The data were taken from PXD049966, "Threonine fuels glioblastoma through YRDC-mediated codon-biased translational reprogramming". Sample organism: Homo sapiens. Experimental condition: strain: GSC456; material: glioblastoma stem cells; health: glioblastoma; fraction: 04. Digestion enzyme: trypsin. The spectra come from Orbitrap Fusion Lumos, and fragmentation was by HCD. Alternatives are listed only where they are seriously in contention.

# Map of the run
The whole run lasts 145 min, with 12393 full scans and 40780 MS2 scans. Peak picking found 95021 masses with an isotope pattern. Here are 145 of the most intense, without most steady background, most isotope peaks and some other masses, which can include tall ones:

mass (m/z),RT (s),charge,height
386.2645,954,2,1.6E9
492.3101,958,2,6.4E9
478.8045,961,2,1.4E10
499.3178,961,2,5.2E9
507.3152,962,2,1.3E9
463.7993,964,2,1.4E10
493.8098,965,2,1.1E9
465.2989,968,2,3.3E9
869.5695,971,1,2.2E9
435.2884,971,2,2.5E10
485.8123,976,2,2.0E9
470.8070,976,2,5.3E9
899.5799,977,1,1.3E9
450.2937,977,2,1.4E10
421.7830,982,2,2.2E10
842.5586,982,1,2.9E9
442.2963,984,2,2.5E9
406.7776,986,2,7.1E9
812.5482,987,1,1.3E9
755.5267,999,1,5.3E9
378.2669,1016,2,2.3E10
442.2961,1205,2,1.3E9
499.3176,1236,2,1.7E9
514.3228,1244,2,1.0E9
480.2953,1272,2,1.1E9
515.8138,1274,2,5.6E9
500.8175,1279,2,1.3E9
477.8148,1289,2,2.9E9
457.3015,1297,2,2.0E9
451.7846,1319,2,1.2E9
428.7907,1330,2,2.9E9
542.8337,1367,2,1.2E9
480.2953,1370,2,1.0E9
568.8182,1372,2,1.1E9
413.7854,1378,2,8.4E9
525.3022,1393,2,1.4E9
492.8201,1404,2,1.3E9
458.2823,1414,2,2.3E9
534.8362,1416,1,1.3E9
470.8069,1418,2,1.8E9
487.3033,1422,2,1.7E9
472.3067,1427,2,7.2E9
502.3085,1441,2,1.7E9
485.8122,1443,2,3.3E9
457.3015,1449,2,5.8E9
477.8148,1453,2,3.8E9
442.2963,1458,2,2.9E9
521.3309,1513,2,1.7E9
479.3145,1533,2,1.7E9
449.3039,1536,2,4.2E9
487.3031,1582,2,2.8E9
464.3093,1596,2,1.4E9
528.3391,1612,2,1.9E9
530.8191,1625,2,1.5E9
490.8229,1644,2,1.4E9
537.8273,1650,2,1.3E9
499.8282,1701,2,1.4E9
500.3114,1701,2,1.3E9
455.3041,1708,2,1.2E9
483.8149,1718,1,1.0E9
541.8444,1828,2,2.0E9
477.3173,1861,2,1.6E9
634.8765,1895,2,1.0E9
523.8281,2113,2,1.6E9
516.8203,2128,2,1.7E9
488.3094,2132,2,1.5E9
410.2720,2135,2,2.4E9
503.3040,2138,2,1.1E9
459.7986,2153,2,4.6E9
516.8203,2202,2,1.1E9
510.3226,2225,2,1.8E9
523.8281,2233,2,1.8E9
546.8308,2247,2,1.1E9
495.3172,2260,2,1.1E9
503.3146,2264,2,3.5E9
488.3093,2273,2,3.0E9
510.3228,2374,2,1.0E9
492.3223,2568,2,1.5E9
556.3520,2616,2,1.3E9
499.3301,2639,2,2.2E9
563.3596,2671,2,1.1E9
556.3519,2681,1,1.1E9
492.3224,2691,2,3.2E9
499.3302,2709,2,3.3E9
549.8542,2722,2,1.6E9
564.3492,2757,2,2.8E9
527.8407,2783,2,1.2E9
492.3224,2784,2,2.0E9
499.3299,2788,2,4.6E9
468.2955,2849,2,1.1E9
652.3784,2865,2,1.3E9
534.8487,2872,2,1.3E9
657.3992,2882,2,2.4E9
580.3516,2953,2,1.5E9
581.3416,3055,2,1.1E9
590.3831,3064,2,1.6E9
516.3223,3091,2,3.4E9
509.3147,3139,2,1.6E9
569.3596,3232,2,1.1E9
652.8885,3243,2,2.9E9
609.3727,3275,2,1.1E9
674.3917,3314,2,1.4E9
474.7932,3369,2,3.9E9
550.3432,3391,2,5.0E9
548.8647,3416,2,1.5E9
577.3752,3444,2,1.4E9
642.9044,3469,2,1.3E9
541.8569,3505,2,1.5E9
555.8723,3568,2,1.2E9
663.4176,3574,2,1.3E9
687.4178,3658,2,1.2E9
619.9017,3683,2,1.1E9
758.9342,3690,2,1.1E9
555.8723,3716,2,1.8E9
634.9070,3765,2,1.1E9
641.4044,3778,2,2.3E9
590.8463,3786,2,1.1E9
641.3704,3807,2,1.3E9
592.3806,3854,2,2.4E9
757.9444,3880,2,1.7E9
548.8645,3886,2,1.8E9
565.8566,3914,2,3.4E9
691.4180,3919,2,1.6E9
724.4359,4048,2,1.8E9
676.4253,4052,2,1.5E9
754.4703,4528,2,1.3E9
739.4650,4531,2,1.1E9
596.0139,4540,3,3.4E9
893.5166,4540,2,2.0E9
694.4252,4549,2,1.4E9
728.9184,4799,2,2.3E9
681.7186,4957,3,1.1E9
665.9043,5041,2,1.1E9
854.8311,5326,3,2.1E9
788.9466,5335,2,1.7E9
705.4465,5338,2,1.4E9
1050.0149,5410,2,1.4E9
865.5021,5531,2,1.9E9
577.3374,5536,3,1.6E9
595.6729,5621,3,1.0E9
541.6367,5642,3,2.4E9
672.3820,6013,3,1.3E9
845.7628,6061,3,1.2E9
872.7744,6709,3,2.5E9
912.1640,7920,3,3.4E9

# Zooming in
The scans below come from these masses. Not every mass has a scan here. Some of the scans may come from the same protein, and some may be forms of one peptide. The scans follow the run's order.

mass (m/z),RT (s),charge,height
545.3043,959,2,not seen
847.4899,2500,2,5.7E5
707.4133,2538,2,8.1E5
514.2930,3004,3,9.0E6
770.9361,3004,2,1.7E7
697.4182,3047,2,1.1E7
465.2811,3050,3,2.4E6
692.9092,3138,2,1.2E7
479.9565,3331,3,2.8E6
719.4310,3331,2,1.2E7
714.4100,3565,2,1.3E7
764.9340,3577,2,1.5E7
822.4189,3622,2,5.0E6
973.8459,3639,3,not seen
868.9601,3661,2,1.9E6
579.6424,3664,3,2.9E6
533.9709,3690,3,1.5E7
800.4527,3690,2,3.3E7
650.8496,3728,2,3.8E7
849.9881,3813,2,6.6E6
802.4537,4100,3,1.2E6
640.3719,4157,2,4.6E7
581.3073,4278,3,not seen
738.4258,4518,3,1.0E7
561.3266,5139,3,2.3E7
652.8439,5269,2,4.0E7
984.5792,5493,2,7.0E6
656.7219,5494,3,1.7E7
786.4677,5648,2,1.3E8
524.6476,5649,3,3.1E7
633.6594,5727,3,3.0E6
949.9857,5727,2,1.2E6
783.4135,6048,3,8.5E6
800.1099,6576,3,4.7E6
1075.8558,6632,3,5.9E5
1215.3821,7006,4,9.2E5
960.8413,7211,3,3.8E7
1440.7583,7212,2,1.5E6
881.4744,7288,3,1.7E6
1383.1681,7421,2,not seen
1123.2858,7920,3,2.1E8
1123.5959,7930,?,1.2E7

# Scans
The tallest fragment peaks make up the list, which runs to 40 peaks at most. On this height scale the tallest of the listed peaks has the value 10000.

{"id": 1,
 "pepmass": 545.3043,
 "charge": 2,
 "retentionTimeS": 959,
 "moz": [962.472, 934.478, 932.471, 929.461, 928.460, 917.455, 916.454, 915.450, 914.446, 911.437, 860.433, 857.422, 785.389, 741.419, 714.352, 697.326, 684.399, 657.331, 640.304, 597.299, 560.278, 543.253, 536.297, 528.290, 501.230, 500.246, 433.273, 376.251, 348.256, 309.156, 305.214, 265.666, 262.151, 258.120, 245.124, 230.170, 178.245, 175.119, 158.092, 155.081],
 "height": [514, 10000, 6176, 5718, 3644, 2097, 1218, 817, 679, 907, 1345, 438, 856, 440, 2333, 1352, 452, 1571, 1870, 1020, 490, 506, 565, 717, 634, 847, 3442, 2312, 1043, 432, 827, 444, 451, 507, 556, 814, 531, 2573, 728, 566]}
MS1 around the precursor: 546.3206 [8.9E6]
What each peak is: 175.119 y1; 262.151 y2; 560.278 y6; 657.331 y7; 714.352 y8; 376.251 b1; 433.273 b2; 684.399 b5; 741.419 b6; 158.092 y1-17; 245.124 y2-17; 543.253 y6-17; 640.304 y7-17; 697.326 y8-17; 348.256 a1; 536.297 p-18^2; 309.156 internal GPPG; 305.214 tag ion
Likeliest peptide: (tmtpro)-AGPPGGSSR (confidence 99%)

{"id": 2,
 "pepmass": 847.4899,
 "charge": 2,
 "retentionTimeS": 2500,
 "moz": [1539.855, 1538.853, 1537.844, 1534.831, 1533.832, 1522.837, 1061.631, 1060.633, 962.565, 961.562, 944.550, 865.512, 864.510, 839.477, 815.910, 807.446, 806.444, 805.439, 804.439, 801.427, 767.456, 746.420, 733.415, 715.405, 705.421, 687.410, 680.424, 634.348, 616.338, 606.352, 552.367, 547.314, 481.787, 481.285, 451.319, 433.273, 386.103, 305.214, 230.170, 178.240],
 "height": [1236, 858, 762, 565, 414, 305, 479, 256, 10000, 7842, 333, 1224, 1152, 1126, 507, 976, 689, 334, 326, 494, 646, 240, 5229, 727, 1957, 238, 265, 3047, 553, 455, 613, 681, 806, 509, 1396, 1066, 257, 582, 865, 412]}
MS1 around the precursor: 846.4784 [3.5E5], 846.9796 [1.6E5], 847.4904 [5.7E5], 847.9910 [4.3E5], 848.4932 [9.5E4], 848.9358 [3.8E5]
What each peak is: 451.319 y1; 552.367 y2; 680.424 y3; 767.456 y4; 864.510 y5; 961.562 y6; 481.285 y6^2; 1060.633 y7; 433.273 b1; 547.314 b2; 634.348 b3; 733.415 b4; 616.338 b3-18; 715.405 b4-18; 606.352 a3; 705.421 a4; 305.214 tag ion; 865.512 y5 M+1
Likeliest peptide: (tmtpro)-QNSVPPSQTK(tmtpro) (confidence 99%)

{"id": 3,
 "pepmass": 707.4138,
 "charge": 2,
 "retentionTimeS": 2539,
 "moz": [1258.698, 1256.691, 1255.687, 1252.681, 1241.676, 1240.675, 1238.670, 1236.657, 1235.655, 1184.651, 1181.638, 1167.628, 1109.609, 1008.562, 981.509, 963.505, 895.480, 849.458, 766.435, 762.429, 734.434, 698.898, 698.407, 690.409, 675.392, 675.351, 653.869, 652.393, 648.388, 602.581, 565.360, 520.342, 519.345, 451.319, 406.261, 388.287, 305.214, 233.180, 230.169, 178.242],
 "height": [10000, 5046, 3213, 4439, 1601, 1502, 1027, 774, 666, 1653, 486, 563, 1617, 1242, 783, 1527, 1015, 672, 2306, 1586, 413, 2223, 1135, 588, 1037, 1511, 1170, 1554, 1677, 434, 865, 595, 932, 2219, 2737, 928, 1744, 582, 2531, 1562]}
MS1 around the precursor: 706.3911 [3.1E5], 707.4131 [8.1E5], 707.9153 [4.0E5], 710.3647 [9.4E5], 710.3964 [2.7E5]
What each peak is: 451.319 y1; 565.360 y2; 652.393 y3; 766.435 y4; 895.480 y5; 1008.562 y6; 406.261 b1; 519.345 b2; 648.388 b3; 762.429 b4; 849.458 b5; 963.505 b6; 734.434 a4; 698.407 p-18^2; 698.898 p-17^2; 305.214 tag ion
Likeliest peptide: (tmtpro)-TLENSNK(tmtpro) (confidence 99%)

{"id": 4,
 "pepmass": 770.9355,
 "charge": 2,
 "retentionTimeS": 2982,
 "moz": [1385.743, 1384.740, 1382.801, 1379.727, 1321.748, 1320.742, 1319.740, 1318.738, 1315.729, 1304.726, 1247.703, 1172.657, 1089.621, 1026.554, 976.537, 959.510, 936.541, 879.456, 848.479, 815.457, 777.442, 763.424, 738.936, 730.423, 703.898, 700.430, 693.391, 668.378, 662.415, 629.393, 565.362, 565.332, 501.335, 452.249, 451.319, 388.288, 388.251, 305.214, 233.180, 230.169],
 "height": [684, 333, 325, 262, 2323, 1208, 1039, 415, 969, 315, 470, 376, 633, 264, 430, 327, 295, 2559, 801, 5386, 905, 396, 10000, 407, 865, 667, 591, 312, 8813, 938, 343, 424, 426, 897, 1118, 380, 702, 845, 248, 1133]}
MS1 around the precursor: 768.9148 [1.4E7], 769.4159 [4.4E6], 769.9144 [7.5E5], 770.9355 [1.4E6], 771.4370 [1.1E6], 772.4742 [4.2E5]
What each peak is: 451.319 y1; 565.362 y2; 662.415 y3; 777.442 y4; 848.479 y5; 976.537 y6; 1089.621 y7; 452.249 b1; 565.332 b2; 693.391 b3; 879.456 b5; 959.510 y6-17; 501.335 b2-64; 629.393 b3-64; 700.430 b4-64; 815.457 b5-64; 1026.554 b7-64; 738.936 p-64^2; 305.214 tag ion
Likeliest peptide: (tmtpro)-M(ox)LQADPNK(tmtpro) (confidence 99%)

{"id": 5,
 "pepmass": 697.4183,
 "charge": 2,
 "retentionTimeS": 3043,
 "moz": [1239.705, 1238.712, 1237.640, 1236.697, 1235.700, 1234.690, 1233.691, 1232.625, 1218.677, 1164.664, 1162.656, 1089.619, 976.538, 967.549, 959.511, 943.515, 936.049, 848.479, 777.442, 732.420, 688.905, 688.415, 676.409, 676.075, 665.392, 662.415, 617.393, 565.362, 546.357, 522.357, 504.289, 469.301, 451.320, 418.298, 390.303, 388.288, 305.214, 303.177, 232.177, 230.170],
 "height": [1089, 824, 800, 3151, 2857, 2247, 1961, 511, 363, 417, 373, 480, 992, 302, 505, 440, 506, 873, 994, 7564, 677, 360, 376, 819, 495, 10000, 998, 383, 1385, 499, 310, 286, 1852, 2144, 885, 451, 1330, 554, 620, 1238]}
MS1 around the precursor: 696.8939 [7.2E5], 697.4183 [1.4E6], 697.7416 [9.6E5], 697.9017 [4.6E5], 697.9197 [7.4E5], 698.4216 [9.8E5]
Relative to scan 4, the neutral mass is about 147.03 Da lighter. Shared peaks include scan 4's y1, y2, y3, y4, y5 and y6. Moved by the same mass: that scan's b2 to 418.298 (b1 here), b3 to 546.357 (b2 here), b5 to 732.420 (b4 here).
What each peak is: 451.320 y1; 565.362 y2; 662.415 y3; 777.442 y4; 848.479 y5; 976.538 y6; 418.298 b1; 546.357 b2; 617.393 b3; 732.420 b4; 943.515 b6; 959.511 y6-17; 390.303 a1; 688.415 p-18^2; 688.905 p-17^2; 305.214 tag ion
Likeliest peptide: (tmtpro)-LQADPNK(tmtpro) (confidence 99%)

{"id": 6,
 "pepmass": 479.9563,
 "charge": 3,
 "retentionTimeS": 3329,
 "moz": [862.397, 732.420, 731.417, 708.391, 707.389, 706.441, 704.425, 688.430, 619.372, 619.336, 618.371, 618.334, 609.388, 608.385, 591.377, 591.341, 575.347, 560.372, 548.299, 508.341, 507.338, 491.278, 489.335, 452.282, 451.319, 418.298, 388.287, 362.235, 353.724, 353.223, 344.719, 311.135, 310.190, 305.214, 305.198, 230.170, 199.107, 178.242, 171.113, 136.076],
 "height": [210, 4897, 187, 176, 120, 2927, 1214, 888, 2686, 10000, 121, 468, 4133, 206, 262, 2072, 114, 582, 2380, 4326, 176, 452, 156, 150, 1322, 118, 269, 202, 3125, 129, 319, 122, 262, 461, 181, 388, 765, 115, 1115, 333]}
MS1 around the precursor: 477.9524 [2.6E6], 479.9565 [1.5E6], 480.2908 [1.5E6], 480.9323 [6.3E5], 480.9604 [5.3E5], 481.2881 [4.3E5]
What each peak is: 451.319 y1; 508.341 y2; 609.388 y3; 305.198 y3^2; 706.441 y4; 353.724 y4^2; 362.235 b1; 491.278 b2; 548.299 b3; 619.336 b4; 732.420 b5; 591.377 y3-18; 688.430 y4-18; 344.719 y4-18^2; 591.341 a4; 704.425 a5; 171.113 internal PT-28; 199.107 internal PT; 305.214 tag ion
Likeliest peptide: (tmtpro)-GEGALPTGK(tmtpro) (confidence 99%)

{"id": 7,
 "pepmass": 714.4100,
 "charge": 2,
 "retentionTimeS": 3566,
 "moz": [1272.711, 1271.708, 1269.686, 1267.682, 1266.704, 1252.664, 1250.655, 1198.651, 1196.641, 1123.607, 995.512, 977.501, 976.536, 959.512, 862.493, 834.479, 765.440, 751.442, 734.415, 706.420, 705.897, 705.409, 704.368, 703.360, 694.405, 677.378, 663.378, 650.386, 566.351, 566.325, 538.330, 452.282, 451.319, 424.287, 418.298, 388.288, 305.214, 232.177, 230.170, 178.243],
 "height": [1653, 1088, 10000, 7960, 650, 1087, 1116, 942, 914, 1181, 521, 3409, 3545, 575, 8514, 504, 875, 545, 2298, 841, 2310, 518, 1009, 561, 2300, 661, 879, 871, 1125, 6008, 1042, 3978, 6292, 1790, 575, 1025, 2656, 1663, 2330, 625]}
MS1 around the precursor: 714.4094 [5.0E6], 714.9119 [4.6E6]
What each peak is: 451.319 y1; 566.351 y2; 694.405 y3; 765.440 y4; 862.493 y5; 976.536 y6; 452.282 b1; 566.325 b2; 663.378 b3; 734.415 b4; 977.501 b6; 677.378 y3-17; 959.512 y6-17; 424.287 a1; 538.330 a2; 706.420 a4; 705.409 p-18^2; 705.897 p-17^2; 305.214 tag ion
Likeliest peptide: (tmtpro)-FNPAQDK(tmtpro) (confidence 99%)

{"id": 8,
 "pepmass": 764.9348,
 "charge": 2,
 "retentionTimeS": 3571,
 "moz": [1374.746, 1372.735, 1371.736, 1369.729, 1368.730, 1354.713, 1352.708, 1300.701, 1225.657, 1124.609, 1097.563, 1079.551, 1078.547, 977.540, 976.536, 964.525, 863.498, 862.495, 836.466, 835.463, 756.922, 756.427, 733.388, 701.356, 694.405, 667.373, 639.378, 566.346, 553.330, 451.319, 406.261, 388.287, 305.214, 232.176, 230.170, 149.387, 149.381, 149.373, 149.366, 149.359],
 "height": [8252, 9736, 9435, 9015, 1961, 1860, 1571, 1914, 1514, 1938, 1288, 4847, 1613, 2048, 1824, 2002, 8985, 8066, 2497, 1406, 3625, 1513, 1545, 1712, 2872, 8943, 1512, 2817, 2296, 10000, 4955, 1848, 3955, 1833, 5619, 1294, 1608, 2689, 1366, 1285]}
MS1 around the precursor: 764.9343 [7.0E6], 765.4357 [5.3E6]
Relative to scan 7, this peptide measures about 101.05 Da heavier. Recurring here: that scan's y1, y2, y3, y5 and y6. Moved by the same mass: scan 7's b1 to 553.330 (b2 here), b2 to 667.373 (b3 here), b4 to 835.463 (b5 here), b6 to 1078.547 (b7 here).
What each peak is: 451.319 y1; 566.346 y2; 694.405 y3; 862.495 y5; 976.536 y6; 406.261 b1; 553.330 b2; 667.373 b3; 835.463 b5; 1078.547 b7; 639.378 a3; 756.427 p-17^2; 305.214 tag ion; 977.540 y6 M+1
Likeliest peptide: (tmtpro)-TFNPAQDK(tmtpro) (confidence 99%)

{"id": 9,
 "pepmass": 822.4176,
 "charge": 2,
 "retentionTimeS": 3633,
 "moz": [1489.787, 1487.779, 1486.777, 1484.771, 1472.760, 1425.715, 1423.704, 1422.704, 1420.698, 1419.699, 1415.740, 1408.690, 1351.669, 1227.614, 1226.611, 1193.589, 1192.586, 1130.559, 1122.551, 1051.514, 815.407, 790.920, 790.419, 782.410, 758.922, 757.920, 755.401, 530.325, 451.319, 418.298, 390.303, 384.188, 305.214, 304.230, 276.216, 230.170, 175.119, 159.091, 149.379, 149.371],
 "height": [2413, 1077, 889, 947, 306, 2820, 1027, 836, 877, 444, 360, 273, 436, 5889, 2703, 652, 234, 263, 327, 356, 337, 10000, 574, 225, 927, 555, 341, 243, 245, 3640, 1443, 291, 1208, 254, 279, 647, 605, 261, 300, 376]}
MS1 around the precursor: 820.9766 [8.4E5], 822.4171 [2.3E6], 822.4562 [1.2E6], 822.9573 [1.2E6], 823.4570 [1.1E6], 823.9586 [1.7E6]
What each peak is: 175.119 y1; 1192.586 y11; 530.325 b3-64; 790.419 p-64^2; 159.091 Imm-W; 305.214 tag ion
Likeliest peptide: (tmtpro)-M(ox)AAAGNYAWVNR (confidence 55%)

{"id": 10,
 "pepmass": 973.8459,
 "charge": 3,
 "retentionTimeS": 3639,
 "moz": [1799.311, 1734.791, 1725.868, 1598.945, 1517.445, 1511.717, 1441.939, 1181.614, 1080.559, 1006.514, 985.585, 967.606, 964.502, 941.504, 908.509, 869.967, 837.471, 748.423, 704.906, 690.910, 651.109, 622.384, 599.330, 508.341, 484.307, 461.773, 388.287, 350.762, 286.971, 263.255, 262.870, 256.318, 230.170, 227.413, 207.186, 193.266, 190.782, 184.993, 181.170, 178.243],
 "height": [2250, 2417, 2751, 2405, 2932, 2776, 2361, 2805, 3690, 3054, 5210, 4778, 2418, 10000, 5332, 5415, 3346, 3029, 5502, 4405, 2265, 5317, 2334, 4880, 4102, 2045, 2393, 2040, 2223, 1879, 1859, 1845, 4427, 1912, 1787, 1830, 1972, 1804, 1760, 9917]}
What each peak is: 508.341 y2; 622.384 y3; 837.471 y5; 908.509 y6; 1080.559 y8; 1181.614 y9; 1511.717 y12; 967.606 b3; 484.307 b3^2; 704.906 b7^2; 748.423 b8^2; 869.967 b10^2; 1006.514 b13^2
Likeliest peptide: (tmtpro)-K(tmtpro)TEPSAWSQDTGDANTNGK(tmtpro) (confidence 99%)

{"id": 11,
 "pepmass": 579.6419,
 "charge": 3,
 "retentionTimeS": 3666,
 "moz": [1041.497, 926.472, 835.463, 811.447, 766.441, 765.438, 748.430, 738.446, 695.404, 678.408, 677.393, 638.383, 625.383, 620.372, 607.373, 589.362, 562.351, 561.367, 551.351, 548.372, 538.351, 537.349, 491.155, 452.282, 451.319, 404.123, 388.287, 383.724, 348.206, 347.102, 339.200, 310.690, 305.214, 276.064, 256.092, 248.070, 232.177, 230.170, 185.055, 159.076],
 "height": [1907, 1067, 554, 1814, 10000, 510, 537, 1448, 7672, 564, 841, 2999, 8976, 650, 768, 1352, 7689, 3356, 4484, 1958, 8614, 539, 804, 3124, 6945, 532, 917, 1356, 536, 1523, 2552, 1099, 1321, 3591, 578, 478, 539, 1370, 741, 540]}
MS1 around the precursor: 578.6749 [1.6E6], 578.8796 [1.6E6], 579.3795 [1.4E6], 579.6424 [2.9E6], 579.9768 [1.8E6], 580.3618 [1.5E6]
What each peak is: 451.319 y1; 538.351 y2; 625.383 y3; 811.447 y5; 452.282 b1; 551.351 b2; 638.383 b3; 695.404 b4; 766.441 b5; 926.472 b6; 1041.497 b7; 607.373 y3-18; 678.408 y4-18; 620.372 b3-18; 677.393 b4-18; 748.430 b5-18; 738.446 a5; 159.076 internal AS; 248.070 internal C(cam)D-28; 276.064 internal C(cam)D; 347.102 internal AC(cam)D; 404.123 internal GAC(cam)D; 305.214 tag ion
Likeliest peptide: (tmtpro)-FVSGAC(cam)DASSK(tmtpro) (confidence 99%)

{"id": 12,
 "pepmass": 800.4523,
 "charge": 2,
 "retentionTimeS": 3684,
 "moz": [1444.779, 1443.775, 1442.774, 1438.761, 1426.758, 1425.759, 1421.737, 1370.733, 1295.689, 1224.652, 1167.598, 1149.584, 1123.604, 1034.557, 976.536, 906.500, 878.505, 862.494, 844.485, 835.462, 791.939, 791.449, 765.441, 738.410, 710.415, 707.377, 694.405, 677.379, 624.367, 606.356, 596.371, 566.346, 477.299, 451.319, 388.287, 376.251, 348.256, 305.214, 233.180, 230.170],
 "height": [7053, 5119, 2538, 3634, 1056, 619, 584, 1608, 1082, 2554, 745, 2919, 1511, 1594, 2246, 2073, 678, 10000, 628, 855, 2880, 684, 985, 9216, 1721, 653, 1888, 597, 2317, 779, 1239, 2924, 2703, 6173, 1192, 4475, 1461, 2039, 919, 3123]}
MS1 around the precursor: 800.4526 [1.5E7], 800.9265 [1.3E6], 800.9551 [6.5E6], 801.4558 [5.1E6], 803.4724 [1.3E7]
Compared with scan 8, this peptide measures about 71.04 Da heavier. Recurring here: that scan's y1, y2, y3, y5 and y6. Moved by the same mass: that scan's b1 to 477.299 (b2 here), b2 to 624.367 (b3 here), b3 to 738.410 (b4 here), b5 to 906.500 (b6 here), b7 to 1149.584 (b8 here).
What each peak is: 451.319 y1; 566.346 y2; 694.405 y3; 765.441 y4; 862.494 y5; 976.536 y6; 1123.604 y7; 1224.652 y8; 376.251 b1; 477.299 b2; 624.367 b3; 738.410 b4; 835.462 b5; 906.500 b6; 1034.557 b7; 1149.584 b8; 677.379 y3-17; 844.485 y5-18; 606.356 b3-18; 348.256 a1; 596.371 a3; 710.415 a4; 878.505 a6; 791.449 p-18^2; 791.939 p-17^2; 305.214 tag ion
Likeliest peptide: (tmtpro)-ATFNPAQDK(tmtpro) (confidence 99%)

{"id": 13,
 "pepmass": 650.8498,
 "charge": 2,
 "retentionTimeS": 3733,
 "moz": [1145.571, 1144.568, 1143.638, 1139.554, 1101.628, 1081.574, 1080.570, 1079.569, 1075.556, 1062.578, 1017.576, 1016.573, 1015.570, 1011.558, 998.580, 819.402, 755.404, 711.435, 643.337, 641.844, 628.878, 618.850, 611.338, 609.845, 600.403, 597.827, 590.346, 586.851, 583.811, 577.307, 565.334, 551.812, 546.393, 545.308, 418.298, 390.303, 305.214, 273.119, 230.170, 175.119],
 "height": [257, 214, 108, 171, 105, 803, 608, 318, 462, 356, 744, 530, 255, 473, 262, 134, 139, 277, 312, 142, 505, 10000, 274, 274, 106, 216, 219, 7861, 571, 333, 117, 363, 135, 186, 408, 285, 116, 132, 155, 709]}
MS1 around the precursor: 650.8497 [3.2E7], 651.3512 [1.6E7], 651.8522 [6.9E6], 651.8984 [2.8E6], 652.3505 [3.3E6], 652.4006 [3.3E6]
What each peak is: 175.119 y1; 418.298 b1; 565.334 b2; 1011.558 b6; 273.119 y2-17; 819.402 y7-64; 600.403 b3-64; 1062.578 b7-64; 390.303 a1; 618.850 p-64^2; 641.844 p-18^2; 305.214 tag ion
Likeliest peptide: (tmtpro)-LM(ox)VSM(ox)LDR (confidence 90%)

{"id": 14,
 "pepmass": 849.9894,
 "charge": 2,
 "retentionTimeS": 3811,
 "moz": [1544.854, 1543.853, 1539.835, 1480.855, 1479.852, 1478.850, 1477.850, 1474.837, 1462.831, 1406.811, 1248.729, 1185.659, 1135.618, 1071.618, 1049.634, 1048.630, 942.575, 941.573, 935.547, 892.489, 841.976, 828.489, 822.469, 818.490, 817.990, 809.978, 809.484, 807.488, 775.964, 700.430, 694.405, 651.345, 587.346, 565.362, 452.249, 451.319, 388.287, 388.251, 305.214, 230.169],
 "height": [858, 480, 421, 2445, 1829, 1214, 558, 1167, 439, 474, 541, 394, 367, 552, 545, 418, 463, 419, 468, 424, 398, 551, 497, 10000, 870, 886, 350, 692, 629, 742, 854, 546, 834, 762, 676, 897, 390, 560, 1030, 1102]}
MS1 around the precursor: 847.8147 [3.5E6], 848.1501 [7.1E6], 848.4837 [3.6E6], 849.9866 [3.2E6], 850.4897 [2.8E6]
What each peak is: 451.319 y1; 565.362 y2; 694.405 y3; 807.488 y4; 935.547 y5; 1048.630 y6; 452.249 b1; 651.345 b3; 892.489 b5; 587.346 b3-64; 700.430 b4-64; 828.489 b5-64; 941.573 b6-64; 817.990 p-64^2; 305.214 tag ion; 942.575 b6-64 M+1; 1049.634 y6 M+1
Likeliest peptide: (tmtpro)-M(ox)AQLQLENK(tmtpro) (confidence 99%)

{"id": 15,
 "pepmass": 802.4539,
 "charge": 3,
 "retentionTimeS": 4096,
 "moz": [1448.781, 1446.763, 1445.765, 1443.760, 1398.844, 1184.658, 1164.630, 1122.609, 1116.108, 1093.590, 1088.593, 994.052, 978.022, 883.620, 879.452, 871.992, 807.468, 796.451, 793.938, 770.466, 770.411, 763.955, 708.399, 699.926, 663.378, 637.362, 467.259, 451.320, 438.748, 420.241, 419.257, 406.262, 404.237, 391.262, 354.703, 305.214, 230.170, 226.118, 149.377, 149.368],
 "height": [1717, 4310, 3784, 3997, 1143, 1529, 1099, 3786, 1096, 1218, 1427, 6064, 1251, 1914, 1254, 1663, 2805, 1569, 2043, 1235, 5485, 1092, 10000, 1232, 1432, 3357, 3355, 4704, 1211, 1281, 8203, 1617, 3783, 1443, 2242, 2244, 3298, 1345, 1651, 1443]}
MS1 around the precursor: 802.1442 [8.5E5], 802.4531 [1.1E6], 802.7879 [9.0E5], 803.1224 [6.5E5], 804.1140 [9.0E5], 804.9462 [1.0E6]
What each peak is: 451.320 y1; 883.620 y2; 1398.844 y7; 699.926 y7^2; 763.955 y8^2; 871.992 y10^2; 994.052 y12^2; 419.257 b1; 663.378 b3; 879.452 b5; 978.022 b12^2; 391.262 a1; 796.451 p-18^3; 305.214 tag ion
Likeliest peptide: (tmtpro)-NPFSEQGTEEVK(tmtpro)K(tmtpro) (confidence 99%)

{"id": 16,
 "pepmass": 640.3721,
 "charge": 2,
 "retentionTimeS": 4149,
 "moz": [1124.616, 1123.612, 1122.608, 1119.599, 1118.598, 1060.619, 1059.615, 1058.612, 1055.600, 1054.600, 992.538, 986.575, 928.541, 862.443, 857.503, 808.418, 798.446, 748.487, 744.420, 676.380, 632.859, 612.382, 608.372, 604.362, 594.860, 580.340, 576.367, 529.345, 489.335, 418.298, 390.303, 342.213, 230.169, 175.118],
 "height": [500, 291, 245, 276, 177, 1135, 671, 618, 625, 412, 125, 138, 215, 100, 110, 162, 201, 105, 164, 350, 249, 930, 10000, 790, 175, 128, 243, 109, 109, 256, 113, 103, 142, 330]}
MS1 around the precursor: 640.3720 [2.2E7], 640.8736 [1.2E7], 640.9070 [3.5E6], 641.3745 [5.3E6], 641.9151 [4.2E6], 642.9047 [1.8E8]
What each peak is: 175.118 y1; 529.345 y5; 676.380 y6; 862.443 y8; 418.298 b1; 489.335 b2; 604.362 b3; 808.418 b5; 992.538 b7; 342.213 y3-17; 612.382 y6-64; 798.446 y8-64; 744.420 b5-64; 857.503 b6-64; 928.541 b7-64; 390.303 a1; 576.367 a3; 608.372 p-64^2
Likeliest peptide: (tmtpro)-LADM(ox)GIAIR (confidence 90%)

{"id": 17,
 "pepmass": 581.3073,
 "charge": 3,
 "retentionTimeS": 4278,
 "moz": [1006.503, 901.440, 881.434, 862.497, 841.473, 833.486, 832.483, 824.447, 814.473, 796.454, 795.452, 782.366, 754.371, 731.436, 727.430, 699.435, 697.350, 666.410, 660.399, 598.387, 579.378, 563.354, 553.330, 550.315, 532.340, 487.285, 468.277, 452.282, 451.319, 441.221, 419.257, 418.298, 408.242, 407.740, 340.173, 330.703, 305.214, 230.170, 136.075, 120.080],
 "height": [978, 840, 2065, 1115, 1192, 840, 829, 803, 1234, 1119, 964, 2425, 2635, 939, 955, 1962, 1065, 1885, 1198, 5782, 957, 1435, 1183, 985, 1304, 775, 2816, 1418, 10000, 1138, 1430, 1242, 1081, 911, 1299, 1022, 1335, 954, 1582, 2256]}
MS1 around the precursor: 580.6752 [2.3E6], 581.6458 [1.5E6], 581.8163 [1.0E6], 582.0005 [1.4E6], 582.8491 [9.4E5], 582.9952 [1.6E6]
What each peak is: 451.319 y1; 598.387 y2; 727.430 y3; 841.473 y4; 550.315 b3; 697.350 b4; 754.371 b5; 901.440 b6; 824.447 y4-17; 120.080 Imm-F; 305.214 tag ion
Likeliest peptide: (tmtpro)-SGTM(ox)GFNEFK(tmtpro) (confidence 99%)

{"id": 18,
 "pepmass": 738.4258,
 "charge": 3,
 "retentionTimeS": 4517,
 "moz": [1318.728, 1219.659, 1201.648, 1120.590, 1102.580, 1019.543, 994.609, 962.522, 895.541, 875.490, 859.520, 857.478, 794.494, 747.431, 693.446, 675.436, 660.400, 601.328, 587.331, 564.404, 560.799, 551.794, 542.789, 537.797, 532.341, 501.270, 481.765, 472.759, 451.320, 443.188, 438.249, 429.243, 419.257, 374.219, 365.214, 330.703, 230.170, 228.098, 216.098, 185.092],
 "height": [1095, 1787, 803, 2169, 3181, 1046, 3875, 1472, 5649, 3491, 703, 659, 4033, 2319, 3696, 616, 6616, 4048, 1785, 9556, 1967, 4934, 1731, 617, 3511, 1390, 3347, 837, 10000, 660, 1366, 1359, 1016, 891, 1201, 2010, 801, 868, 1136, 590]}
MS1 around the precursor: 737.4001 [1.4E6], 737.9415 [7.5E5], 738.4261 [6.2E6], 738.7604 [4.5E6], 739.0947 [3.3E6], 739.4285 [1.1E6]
What each peak is: 451.320 y1; 564.404 y2; 693.446 y3; 794.494 y4; 895.541 y5; 994.609 y6; 419.257 b2; 532.341 b3; 660.400 b4; 747.431 b5; 875.490 b6; 962.522 b7; 1019.543 b8; 1120.590 b9; 1219.659 b10; 1318.728 b11; 675.436 y3-18; 857.478 b6-18; 1102.580 b9-18; 1201.648 b10-18; 216.098 internal QS
Likeliest peptide: (tmtpro)-GGLQSQSGTVVTTEIK(tmtpro) (confidence 99%)

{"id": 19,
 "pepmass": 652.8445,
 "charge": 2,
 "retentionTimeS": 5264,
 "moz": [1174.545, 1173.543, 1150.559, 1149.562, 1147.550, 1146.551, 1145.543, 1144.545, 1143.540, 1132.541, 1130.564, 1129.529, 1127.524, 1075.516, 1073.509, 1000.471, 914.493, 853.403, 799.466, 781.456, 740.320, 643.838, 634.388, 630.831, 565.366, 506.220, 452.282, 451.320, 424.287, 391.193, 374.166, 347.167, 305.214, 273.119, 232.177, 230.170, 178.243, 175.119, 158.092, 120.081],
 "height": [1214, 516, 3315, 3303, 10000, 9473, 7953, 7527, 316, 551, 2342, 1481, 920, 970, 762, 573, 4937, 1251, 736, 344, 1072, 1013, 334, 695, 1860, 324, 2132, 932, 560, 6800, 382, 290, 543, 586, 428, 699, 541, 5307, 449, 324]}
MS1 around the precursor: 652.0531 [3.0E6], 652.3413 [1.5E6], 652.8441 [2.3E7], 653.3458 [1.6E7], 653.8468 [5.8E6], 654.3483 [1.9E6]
What each peak is: 175.119 y1; 391.193 y3; 506.220 y4; 740.320 y6; 853.403 y7; 452.282 b1; 565.366 b2; 799.466 b4; 914.493 b5; 1130.564 b7; 158.092 y1-17; 273.119 y2-17; 374.166 y3-17; 634.388 b3-18; 781.456 b4-18; 424.287 a1; 643.838 p-18^2; 120.081 Imm-F; 305.214 tag ion
Likeliest peptide: (tmtpro)-FISFDTDR (confidence 99%)

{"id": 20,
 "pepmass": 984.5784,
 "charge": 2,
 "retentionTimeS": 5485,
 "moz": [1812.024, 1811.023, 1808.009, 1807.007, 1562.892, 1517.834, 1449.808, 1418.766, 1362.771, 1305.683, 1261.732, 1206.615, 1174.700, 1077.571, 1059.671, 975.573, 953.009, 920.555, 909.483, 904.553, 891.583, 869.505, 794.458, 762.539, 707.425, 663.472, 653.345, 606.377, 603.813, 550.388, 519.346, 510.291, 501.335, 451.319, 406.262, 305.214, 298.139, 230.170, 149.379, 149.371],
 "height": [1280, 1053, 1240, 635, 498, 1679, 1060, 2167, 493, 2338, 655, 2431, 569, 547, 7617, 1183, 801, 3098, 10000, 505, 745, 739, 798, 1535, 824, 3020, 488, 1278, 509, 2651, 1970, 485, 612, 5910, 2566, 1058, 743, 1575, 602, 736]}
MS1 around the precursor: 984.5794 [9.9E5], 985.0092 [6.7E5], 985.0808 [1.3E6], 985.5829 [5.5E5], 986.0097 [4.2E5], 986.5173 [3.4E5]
What each peak is: 451.319 y1; 550.388 y2; 663.472 y3; 762.539 y4; 891.583 y5; 1059.671 y7; 1174.700 y8; 1261.732 y9; 1362.771 y10; 1449.808 y11; 1562.892 y12; 406.262 b1; 519.346 b2; 606.377 b3; 707.425 b4; 794.458 b5; 909.483 b6; 1077.571 b8; 1206.615 b9; 1305.683 b10; 1418.766 b11; 1517.834 b12; 501.335 b2-18; 975.573 p-18^2; 298.139 internal PAE; 510.291 internal PAEVL; 305.214 tag ion
Likeliest peptide: (tmtpro)-TISTSDPAEVLVK(tmtpro) (confidence 99%)

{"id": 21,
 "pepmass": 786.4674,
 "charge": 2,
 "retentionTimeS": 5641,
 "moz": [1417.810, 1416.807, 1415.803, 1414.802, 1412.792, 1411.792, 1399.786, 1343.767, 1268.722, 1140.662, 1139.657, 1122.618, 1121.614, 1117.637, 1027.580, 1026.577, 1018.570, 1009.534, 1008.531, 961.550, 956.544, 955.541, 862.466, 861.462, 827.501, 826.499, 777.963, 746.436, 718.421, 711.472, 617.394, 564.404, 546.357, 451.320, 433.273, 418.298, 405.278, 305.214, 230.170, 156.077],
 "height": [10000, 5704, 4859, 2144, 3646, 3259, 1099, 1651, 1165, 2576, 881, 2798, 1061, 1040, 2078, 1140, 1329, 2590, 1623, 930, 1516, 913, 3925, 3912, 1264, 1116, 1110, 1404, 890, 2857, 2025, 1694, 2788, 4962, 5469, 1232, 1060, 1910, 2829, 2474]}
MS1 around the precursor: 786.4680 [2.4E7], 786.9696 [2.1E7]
What each peak is: 451.320 y1; 564.404 y2; 711.472 y3; 826.499 y4; 955.541 y5; 1026.577 y6; 1139.657 y7; 433.273 b1; 546.357 b2; 617.394 b3; 746.436 b4; 861.462 b5; 1008.531 b6; 1121.614 b7; 405.278 a1; 305.214 tag ion; 862.466 b5 M+1
Likeliest peptide: (tmtpro)-QLAEDFLK(tmtpro) (confidence 99%)

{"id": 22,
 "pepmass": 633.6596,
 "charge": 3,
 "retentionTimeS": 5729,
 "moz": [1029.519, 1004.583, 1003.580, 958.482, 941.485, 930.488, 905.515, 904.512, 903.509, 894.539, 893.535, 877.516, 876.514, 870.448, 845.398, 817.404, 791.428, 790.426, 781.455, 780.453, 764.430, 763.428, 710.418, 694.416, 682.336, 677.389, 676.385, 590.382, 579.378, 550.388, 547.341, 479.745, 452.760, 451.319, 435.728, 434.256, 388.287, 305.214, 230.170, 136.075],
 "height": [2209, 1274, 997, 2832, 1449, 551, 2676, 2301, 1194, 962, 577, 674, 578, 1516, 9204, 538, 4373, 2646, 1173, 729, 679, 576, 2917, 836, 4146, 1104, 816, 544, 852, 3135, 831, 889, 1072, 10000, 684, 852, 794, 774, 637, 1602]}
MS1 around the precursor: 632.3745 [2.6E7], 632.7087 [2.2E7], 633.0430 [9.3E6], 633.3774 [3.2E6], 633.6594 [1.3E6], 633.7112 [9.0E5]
What each peak is: 451.319 y1; 550.388 y2; 710.418 y3; 870.448 y4; 435.728 y4^2; 941.485 y5; 682.336 b3; 845.398 b4; 958.482 b5; 1029.519 b6; 817.404 a4; 930.488 a5; 136.075 Imm-Y; 305.214 tag ion
Likeliest peptide: (tmtpro)-FDDYIAC(cam)C(cam)VK(tmtpro) (confidence 99%)

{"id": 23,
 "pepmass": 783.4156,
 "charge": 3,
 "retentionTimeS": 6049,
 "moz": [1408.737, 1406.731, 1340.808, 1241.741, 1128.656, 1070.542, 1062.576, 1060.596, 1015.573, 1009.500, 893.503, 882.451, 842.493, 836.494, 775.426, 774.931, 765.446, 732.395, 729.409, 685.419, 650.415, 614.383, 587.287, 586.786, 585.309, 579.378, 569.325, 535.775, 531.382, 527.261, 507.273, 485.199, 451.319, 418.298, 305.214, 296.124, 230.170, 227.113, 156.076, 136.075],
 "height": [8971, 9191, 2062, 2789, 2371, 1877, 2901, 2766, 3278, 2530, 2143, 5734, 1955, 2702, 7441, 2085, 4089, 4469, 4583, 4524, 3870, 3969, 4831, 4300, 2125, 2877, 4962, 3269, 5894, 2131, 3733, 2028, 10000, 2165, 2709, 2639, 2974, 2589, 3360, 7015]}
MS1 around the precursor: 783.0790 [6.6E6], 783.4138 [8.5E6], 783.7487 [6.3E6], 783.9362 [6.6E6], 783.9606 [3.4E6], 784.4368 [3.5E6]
What each peak is: 451.319 y1; 614.383 y2; 729.409 y3; 842.493 y4; 1062.576 y6; 732.395 b5; 1009.500 b7; 136.075 Imm-Y; 305.214 tag ion
Likeliest peptide: (tmtpro)-GAGNQYNYIGYLDYK(tmtpro) isolated at M+1 (confidence 99%)

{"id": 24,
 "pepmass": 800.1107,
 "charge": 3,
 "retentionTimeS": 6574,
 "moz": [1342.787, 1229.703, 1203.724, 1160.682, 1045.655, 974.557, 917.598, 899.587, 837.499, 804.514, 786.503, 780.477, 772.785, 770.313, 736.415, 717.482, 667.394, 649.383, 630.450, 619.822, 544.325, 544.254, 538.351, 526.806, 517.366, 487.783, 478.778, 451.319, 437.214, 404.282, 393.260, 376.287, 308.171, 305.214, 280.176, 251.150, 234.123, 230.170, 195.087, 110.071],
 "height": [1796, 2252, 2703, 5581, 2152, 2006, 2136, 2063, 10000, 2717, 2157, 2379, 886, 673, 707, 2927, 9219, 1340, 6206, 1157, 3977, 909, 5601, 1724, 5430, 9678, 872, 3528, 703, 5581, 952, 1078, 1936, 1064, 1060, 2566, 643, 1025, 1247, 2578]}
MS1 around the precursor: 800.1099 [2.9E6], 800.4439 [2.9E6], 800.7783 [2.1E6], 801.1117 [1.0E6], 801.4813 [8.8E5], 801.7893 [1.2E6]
What each peak is: 451.319 y1; 538.351 y2; 667.394 y3; 780.477 y4; 837.499 y5; 974.557 y6; 487.783 y6^2; 544.325 y7^2; 619.822 y8^2; 404.282 b1; 517.366 b2; 630.450 b3; 717.482 b4; 804.514 b5; 917.598 b6; 1045.655 b7; 1160.682 b8; 649.383 y3-18; 478.778 y6-18^2; 786.503 b5-18; 899.587 b6-18; 376.287 a1; 195.087 internal HG; 251.150 internal LH; 308.171 internal LHG; 437.214 internal HGIE; 110.071 Imm-H; 305.214 tag ion
Likeliest peptide: (tmtpro)-VLISSLQDC(triox)LHGIESK(tmtpro) (confidence 90%)

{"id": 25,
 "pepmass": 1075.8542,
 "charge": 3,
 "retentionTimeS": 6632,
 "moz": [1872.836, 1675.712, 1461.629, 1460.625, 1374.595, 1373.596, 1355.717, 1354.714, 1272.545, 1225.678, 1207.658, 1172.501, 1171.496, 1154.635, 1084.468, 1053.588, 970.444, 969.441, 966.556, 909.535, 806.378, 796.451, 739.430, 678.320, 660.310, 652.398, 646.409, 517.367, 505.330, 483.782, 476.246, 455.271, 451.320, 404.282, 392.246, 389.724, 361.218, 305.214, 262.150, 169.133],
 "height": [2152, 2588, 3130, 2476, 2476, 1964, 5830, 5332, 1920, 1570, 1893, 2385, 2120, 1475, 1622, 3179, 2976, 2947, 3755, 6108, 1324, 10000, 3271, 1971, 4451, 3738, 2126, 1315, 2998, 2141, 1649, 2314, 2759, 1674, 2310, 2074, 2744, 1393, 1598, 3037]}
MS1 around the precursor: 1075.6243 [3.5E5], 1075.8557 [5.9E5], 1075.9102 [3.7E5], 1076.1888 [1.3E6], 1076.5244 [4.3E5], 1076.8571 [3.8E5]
What each peak is: 262.150 y2; 361.218 y3; 476.246 y4; 678.320 y5; 806.378 y6; 969.441 y7; 1084.468 y8; 1171.496 y9; 1272.545 y10; 1373.596 y11; 1460.625 y12; 1675.712 y14; 392.246 b1; 505.330 b2; 652.398 b3; 739.430 b4; 796.451 b5; 909.535 b6; 966.556 b7; 1053.588 b8; 1154.635 b9; 1225.678 b10; 1354.714 b11; 660.310 y5-18; 1207.658 b10-18; 305.214 tag ion; 970.444 y7 M+1; 1172.501 y9 M+1; 1355.717 b11 M+1; 1374.595 y11 M+1; 1461.629 y12 M+1
Likeliest peptide: (tmtpro)-SIFSGIGSTAEPVSQSTTSDYQW(ox)DVSR (confidence 90%)

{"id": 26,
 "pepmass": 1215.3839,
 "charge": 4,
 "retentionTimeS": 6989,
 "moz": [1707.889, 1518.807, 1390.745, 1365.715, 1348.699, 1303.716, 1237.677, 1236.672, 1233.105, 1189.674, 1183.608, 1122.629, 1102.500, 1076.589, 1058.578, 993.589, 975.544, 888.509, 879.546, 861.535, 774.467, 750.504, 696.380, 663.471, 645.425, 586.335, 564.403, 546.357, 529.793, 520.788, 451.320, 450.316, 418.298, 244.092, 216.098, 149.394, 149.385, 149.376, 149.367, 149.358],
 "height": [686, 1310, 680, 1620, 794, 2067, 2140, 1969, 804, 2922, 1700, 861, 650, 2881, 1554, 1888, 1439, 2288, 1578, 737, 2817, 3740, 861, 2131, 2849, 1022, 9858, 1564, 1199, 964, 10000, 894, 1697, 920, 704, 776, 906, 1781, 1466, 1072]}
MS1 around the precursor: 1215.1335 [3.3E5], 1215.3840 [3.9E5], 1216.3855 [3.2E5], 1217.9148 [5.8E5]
What each peak is: 451.320 y1; 564.403 y2; 663.471 y3; 750.504 y4; 879.546 y5; 993.589 y6; 1122.629 y7; 1236.672 y8; 1365.715 y9; 418.298 b1; 546.357 b2; 645.425 b3; 774.467 b4; 888.509 b5; 975.544 b6; 1076.589 b7; 1189.674 b8; 1303.716 b9; 1390.745 b10; 1518.807 b11; 861.535 y5-18; 1348.699 y9-17; 1058.578 b7-18; 216.098 internal SQ; 244.092 internal EN; 1237.677 y8 M+1
Likeliest peptide: (tmtpro)-LQVENSTLNSQSTSLM(ox)NQNAQLLIQQSSLENENESVIK(tmtpro) isolated at M+2 (confidence 95%)

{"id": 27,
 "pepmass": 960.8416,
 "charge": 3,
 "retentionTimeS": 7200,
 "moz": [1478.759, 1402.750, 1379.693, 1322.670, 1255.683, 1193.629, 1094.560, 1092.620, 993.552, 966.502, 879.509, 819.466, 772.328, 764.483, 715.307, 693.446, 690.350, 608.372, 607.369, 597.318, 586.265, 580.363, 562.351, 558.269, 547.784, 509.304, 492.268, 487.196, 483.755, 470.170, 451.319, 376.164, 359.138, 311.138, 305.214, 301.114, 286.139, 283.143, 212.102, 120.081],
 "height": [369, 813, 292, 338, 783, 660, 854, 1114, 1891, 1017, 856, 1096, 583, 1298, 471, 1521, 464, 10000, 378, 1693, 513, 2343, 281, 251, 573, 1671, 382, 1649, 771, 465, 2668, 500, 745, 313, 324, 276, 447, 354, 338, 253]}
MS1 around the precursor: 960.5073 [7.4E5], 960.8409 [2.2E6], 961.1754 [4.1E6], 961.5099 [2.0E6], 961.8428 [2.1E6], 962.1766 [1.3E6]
What each peak is: 451.319 y1; 580.363 y2; 693.446 y3; 764.483 y4; 879.509 y5; 993.552 y6; 1092.620 y7; 1255.683 y8; 1402.750 y9; 509.304 b2; 608.372 b3; 819.466 b5; 966.502 b6; 1094.560 b7; 1193.629 b8; 1322.670 b9; 1379.693 b10; 1478.759 b11; 562.351 y2-18; 212.102 internal PN; 283.143 internal FY-28; 286.139 internal VEG; 301.114 internal NDA; 311.138 internal FY; 359.138 internal PNM(ox); 487.196 internal PNM(ox)Q; 586.265 internal PNM(ox)QV; 715.307 internal PNM(ox)QVE; 120.081 Imm-F; 305.214 tag ion
Likeliest peptide: (tmtpro)-GFVPNM(ox)QVEGVFYVNDALEK(tmtpro) (confidence 99%)

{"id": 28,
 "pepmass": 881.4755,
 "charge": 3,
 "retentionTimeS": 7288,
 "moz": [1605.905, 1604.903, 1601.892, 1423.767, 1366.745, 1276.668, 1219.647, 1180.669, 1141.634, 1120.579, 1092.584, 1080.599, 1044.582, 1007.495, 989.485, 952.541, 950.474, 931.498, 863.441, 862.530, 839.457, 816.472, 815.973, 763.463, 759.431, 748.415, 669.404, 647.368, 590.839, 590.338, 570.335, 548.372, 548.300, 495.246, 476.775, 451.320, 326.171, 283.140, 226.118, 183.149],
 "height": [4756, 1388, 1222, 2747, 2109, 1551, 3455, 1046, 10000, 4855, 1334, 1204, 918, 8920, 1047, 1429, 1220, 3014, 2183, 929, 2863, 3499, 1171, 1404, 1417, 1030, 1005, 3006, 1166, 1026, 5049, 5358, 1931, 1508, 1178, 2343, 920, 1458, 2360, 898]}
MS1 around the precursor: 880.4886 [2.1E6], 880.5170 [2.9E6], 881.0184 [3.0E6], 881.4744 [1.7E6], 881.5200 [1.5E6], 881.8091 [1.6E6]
What each peak is: 570.335 y5; 669.404 y6; 816.472 y7; 931.498 y8; 1044.582 y9; 1141.634 y10; 1366.745 y12; 1423.767 y13; 548.300 b2; 647.368 b3; 748.415 b4; 863.441 b5; 950.474 b6; 1007.495 b7; 1120.579 b8; 1219.647 b9; 1276.668 b10; 989.485 b7-18; 1092.584 a8; 226.118 internal PQ; 283.140 internal GPQ; 326.171 internal PID
Likeliest peptide: (tmtpro)-NEVTDSGIVGPQPIDFVPNALR (confidence 99%)

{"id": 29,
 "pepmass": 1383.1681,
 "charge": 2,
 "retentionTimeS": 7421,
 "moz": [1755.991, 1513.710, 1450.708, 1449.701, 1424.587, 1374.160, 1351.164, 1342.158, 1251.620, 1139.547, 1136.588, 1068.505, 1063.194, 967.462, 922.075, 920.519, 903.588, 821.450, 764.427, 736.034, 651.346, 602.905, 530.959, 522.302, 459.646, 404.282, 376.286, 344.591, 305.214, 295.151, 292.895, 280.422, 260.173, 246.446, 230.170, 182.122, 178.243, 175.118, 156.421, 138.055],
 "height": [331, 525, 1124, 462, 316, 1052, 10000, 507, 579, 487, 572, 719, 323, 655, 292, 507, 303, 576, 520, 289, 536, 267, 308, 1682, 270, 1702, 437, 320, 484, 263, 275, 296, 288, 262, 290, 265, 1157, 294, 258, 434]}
What each peak is: 175.118 y1; 522.302 y4; 967.462 y8; 1068.505 y9; 1139.547 y10; 1513.710 y14; 404.282 b1; 651.346 b3; 764.427 b4; 821.450 b5; 920.519 b6; 1136.588 b8; 1251.620 b9; 1449.701 y14-64; 376.286 a1; 1374.160 p-17^2; 305.214 tag ion; 1450.708 y14-64 M+1
Likeliest peptide: (tmtpro)-VSC(cam)LGVTDDGM(ox)AVATGSWDSFLR isolated at M+1 (confidence 99%)

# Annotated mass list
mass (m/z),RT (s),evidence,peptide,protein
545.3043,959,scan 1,(tmtpro)-AGPPGGSSR,CPSF6
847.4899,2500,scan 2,(tmtpro)-QNSVPPSQTK(tmtpro),MTDH
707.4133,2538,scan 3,(tmtpro)-TLENSNK(tmtpro),CCDC88A
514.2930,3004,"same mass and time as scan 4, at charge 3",(tmtpro)-M(ox)LQADPNK(tmtpro),RTCB
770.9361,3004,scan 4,(tmtpro)-M(ox)LQADPNK(tmtpro),RTCB
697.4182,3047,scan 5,(tmtpro)-LQADPNK(tmtpro),RTCB
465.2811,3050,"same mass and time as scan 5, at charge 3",(tmtpro)-LQADPNK(tmtpro),RTCB
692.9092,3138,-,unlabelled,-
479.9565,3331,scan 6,(tmtpro)-GEGALPTGK(tmtpro),MTDH
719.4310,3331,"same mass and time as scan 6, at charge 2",(tmtpro)-GEGALPTGK(tmtpro),MTDH
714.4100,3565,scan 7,(tmtpro)-FNPAQDK(tmtpro),PODXL
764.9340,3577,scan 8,(tmtpro)-TFNPAQDK(tmtpro),PODXL
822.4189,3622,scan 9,(tmtpro)-M(ox)AAAGNYAWVNR (uncertain),"RTCB, if the peptide is right"
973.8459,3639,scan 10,(tmtpro)-K(tmtpro)TEPSAWSQDTGDANTNGK(tmtpro),MTDH
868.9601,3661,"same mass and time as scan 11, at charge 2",(tmtpro)-FVSGAC(cam)DASSK(tmtpro),GNB4
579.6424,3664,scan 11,(tmtpro)-FVSGAC(cam)DASSK(tmtpro),GNB4
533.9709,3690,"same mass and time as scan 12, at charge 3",(tmtpro)-ATFNPAQDK(tmtpro),PODXL
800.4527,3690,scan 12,(tmtpro)-ATFNPAQDK(tmtpro),PODXL
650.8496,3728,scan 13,(tmtpro)-LM(ox)VSM(ox)LDR,SRI
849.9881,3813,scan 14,(tmtpro)-M(ox)AQLQLENK(tmtpro),CCDC88A
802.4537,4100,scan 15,(tmtpro)-NPFSEQGTEEVK(tmtpro)K(tmtpro),CCDC88A
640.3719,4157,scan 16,(tmtpro)-LADM(ox)GIAIR,RTCB
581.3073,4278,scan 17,(tmtpro)-SGTM(ox)GFNEFK(tmtpro),SRI
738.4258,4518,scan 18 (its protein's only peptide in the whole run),(tmtpro)-GGLQSQSGTVVTTEIK(tmtpro),TCF12 (rests on one peptide)
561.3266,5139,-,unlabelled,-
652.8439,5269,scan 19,(tmtpro)-FISFDTDR,SRI
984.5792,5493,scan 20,(tmtpro)-TISTSDPAEVLVK(tmtpro),MTDH
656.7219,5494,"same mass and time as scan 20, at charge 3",(tmtpro)-TISTSDPAEVLVK(tmtpro),MTDH
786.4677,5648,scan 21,(tmtpro)-QLAEDFLK(tmtpro),DDX5
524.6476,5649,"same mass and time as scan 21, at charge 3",(tmtpro)-QLAEDFLK(tmtpro),DDX5
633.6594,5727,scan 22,(tmtpro)-FDDYIAC(cam)C(cam)VK(tmtpro),SRI
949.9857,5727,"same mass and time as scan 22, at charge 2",(tmtpro)-FDDYIAC(cam)C(cam)VK(tmtpro),SRI
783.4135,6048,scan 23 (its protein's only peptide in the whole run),(tmtpro)-GAGNQYNYIGYLDYK(tmtpro) isolated at M+1,GLT8D1 (rests on one peptide)
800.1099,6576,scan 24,(tmtpro)-VLISSLQDC(triox)LHGIESK(tmtpro),CPSF6
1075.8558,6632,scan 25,(tmtpro)-SIFSGIGSTAEPVSQSTTSDYQW(ox)DVSR,MTDH
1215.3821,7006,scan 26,(tmtpro)-LQVENSTLNSQSTSLM(ox)NQNAQLLIQQSSLENENESVIK(tmtpro) isolated at M+2,CCDC88A
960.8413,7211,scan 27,(tmtpro)-GFVPNM(ox)QVEGVFYVNDALEK(tmtpro),RTCB
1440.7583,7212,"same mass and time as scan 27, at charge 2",(tmtpro)-GFVPNM(ox)QVEGVFYVNDALEK(tmtpro),RTCB
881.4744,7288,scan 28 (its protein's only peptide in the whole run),(tmtpro)-NEVTDSGIVGPQPIDFVPNALR,GLT8D1 (rests on one peptide)
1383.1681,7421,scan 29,(tmtpro)-VSC(cam)LGVTDDGM(ox)AVATGSWDSFLR isolated at M+1,GNB4
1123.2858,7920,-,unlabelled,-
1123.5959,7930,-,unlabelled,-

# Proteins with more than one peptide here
- Scans 1 and 24: 2 peptides of Cleavage and polyadenylation specificity factor subunit 6 (CPSF6, Q16630). These scans cover residues 186-194 and 468-483 of its 551 residues.
- Scans 2, 6, 10, 20 and 25: 5 peptides of Protein LYRIC (MTDH, Q86UE4). These scans cover residues 316-334, 344-370, 433-441, 492-504 and 552-561 of its 582 residues.
- Scans 3, 14, 15 and 26: 4 peptides of Girdin (CCDC88A, Q3V6T2). These scans cover residues 111-123, 720-728, 771-777 and 1107-1144 of its 1871 residues.
- Scans 4, 5, 16 and 27: 4 peptides of RNA-splicing ligase RtcB homolog (RTCB, Q9Y3I0). These scans cover residues 25-44, 199-206 and 452-460 of its 505 residues. Scan 9 may belong here too.
- Scans 7, 8 and 12: 3 peptides of Podocalyxin (PODXL, O00592). These scans cover residues 386-394 of its 558 residues.
- Scans 11 and 29: 2 peptides of Guanine nucleotide-binding protein subunit beta-4 (GNB4, Q9HAV0). These scans cover residues 199-209 and 315-337 of its 340 residues.
- Scans 13, 17, 19 and 22: 4 peptides of Sorcin (SRI, P30626). These scans cover residues 77-84, 87-96, 109-116 and 156-165 of its 198 residues.
- Scans 23 and 28: 2 peptides of Glycosyltransferase 8 domain-containing protein 1 (GLT8D1, Q68CQ7). These scans cover residues 35-56 and 211-225 of its 371 residues.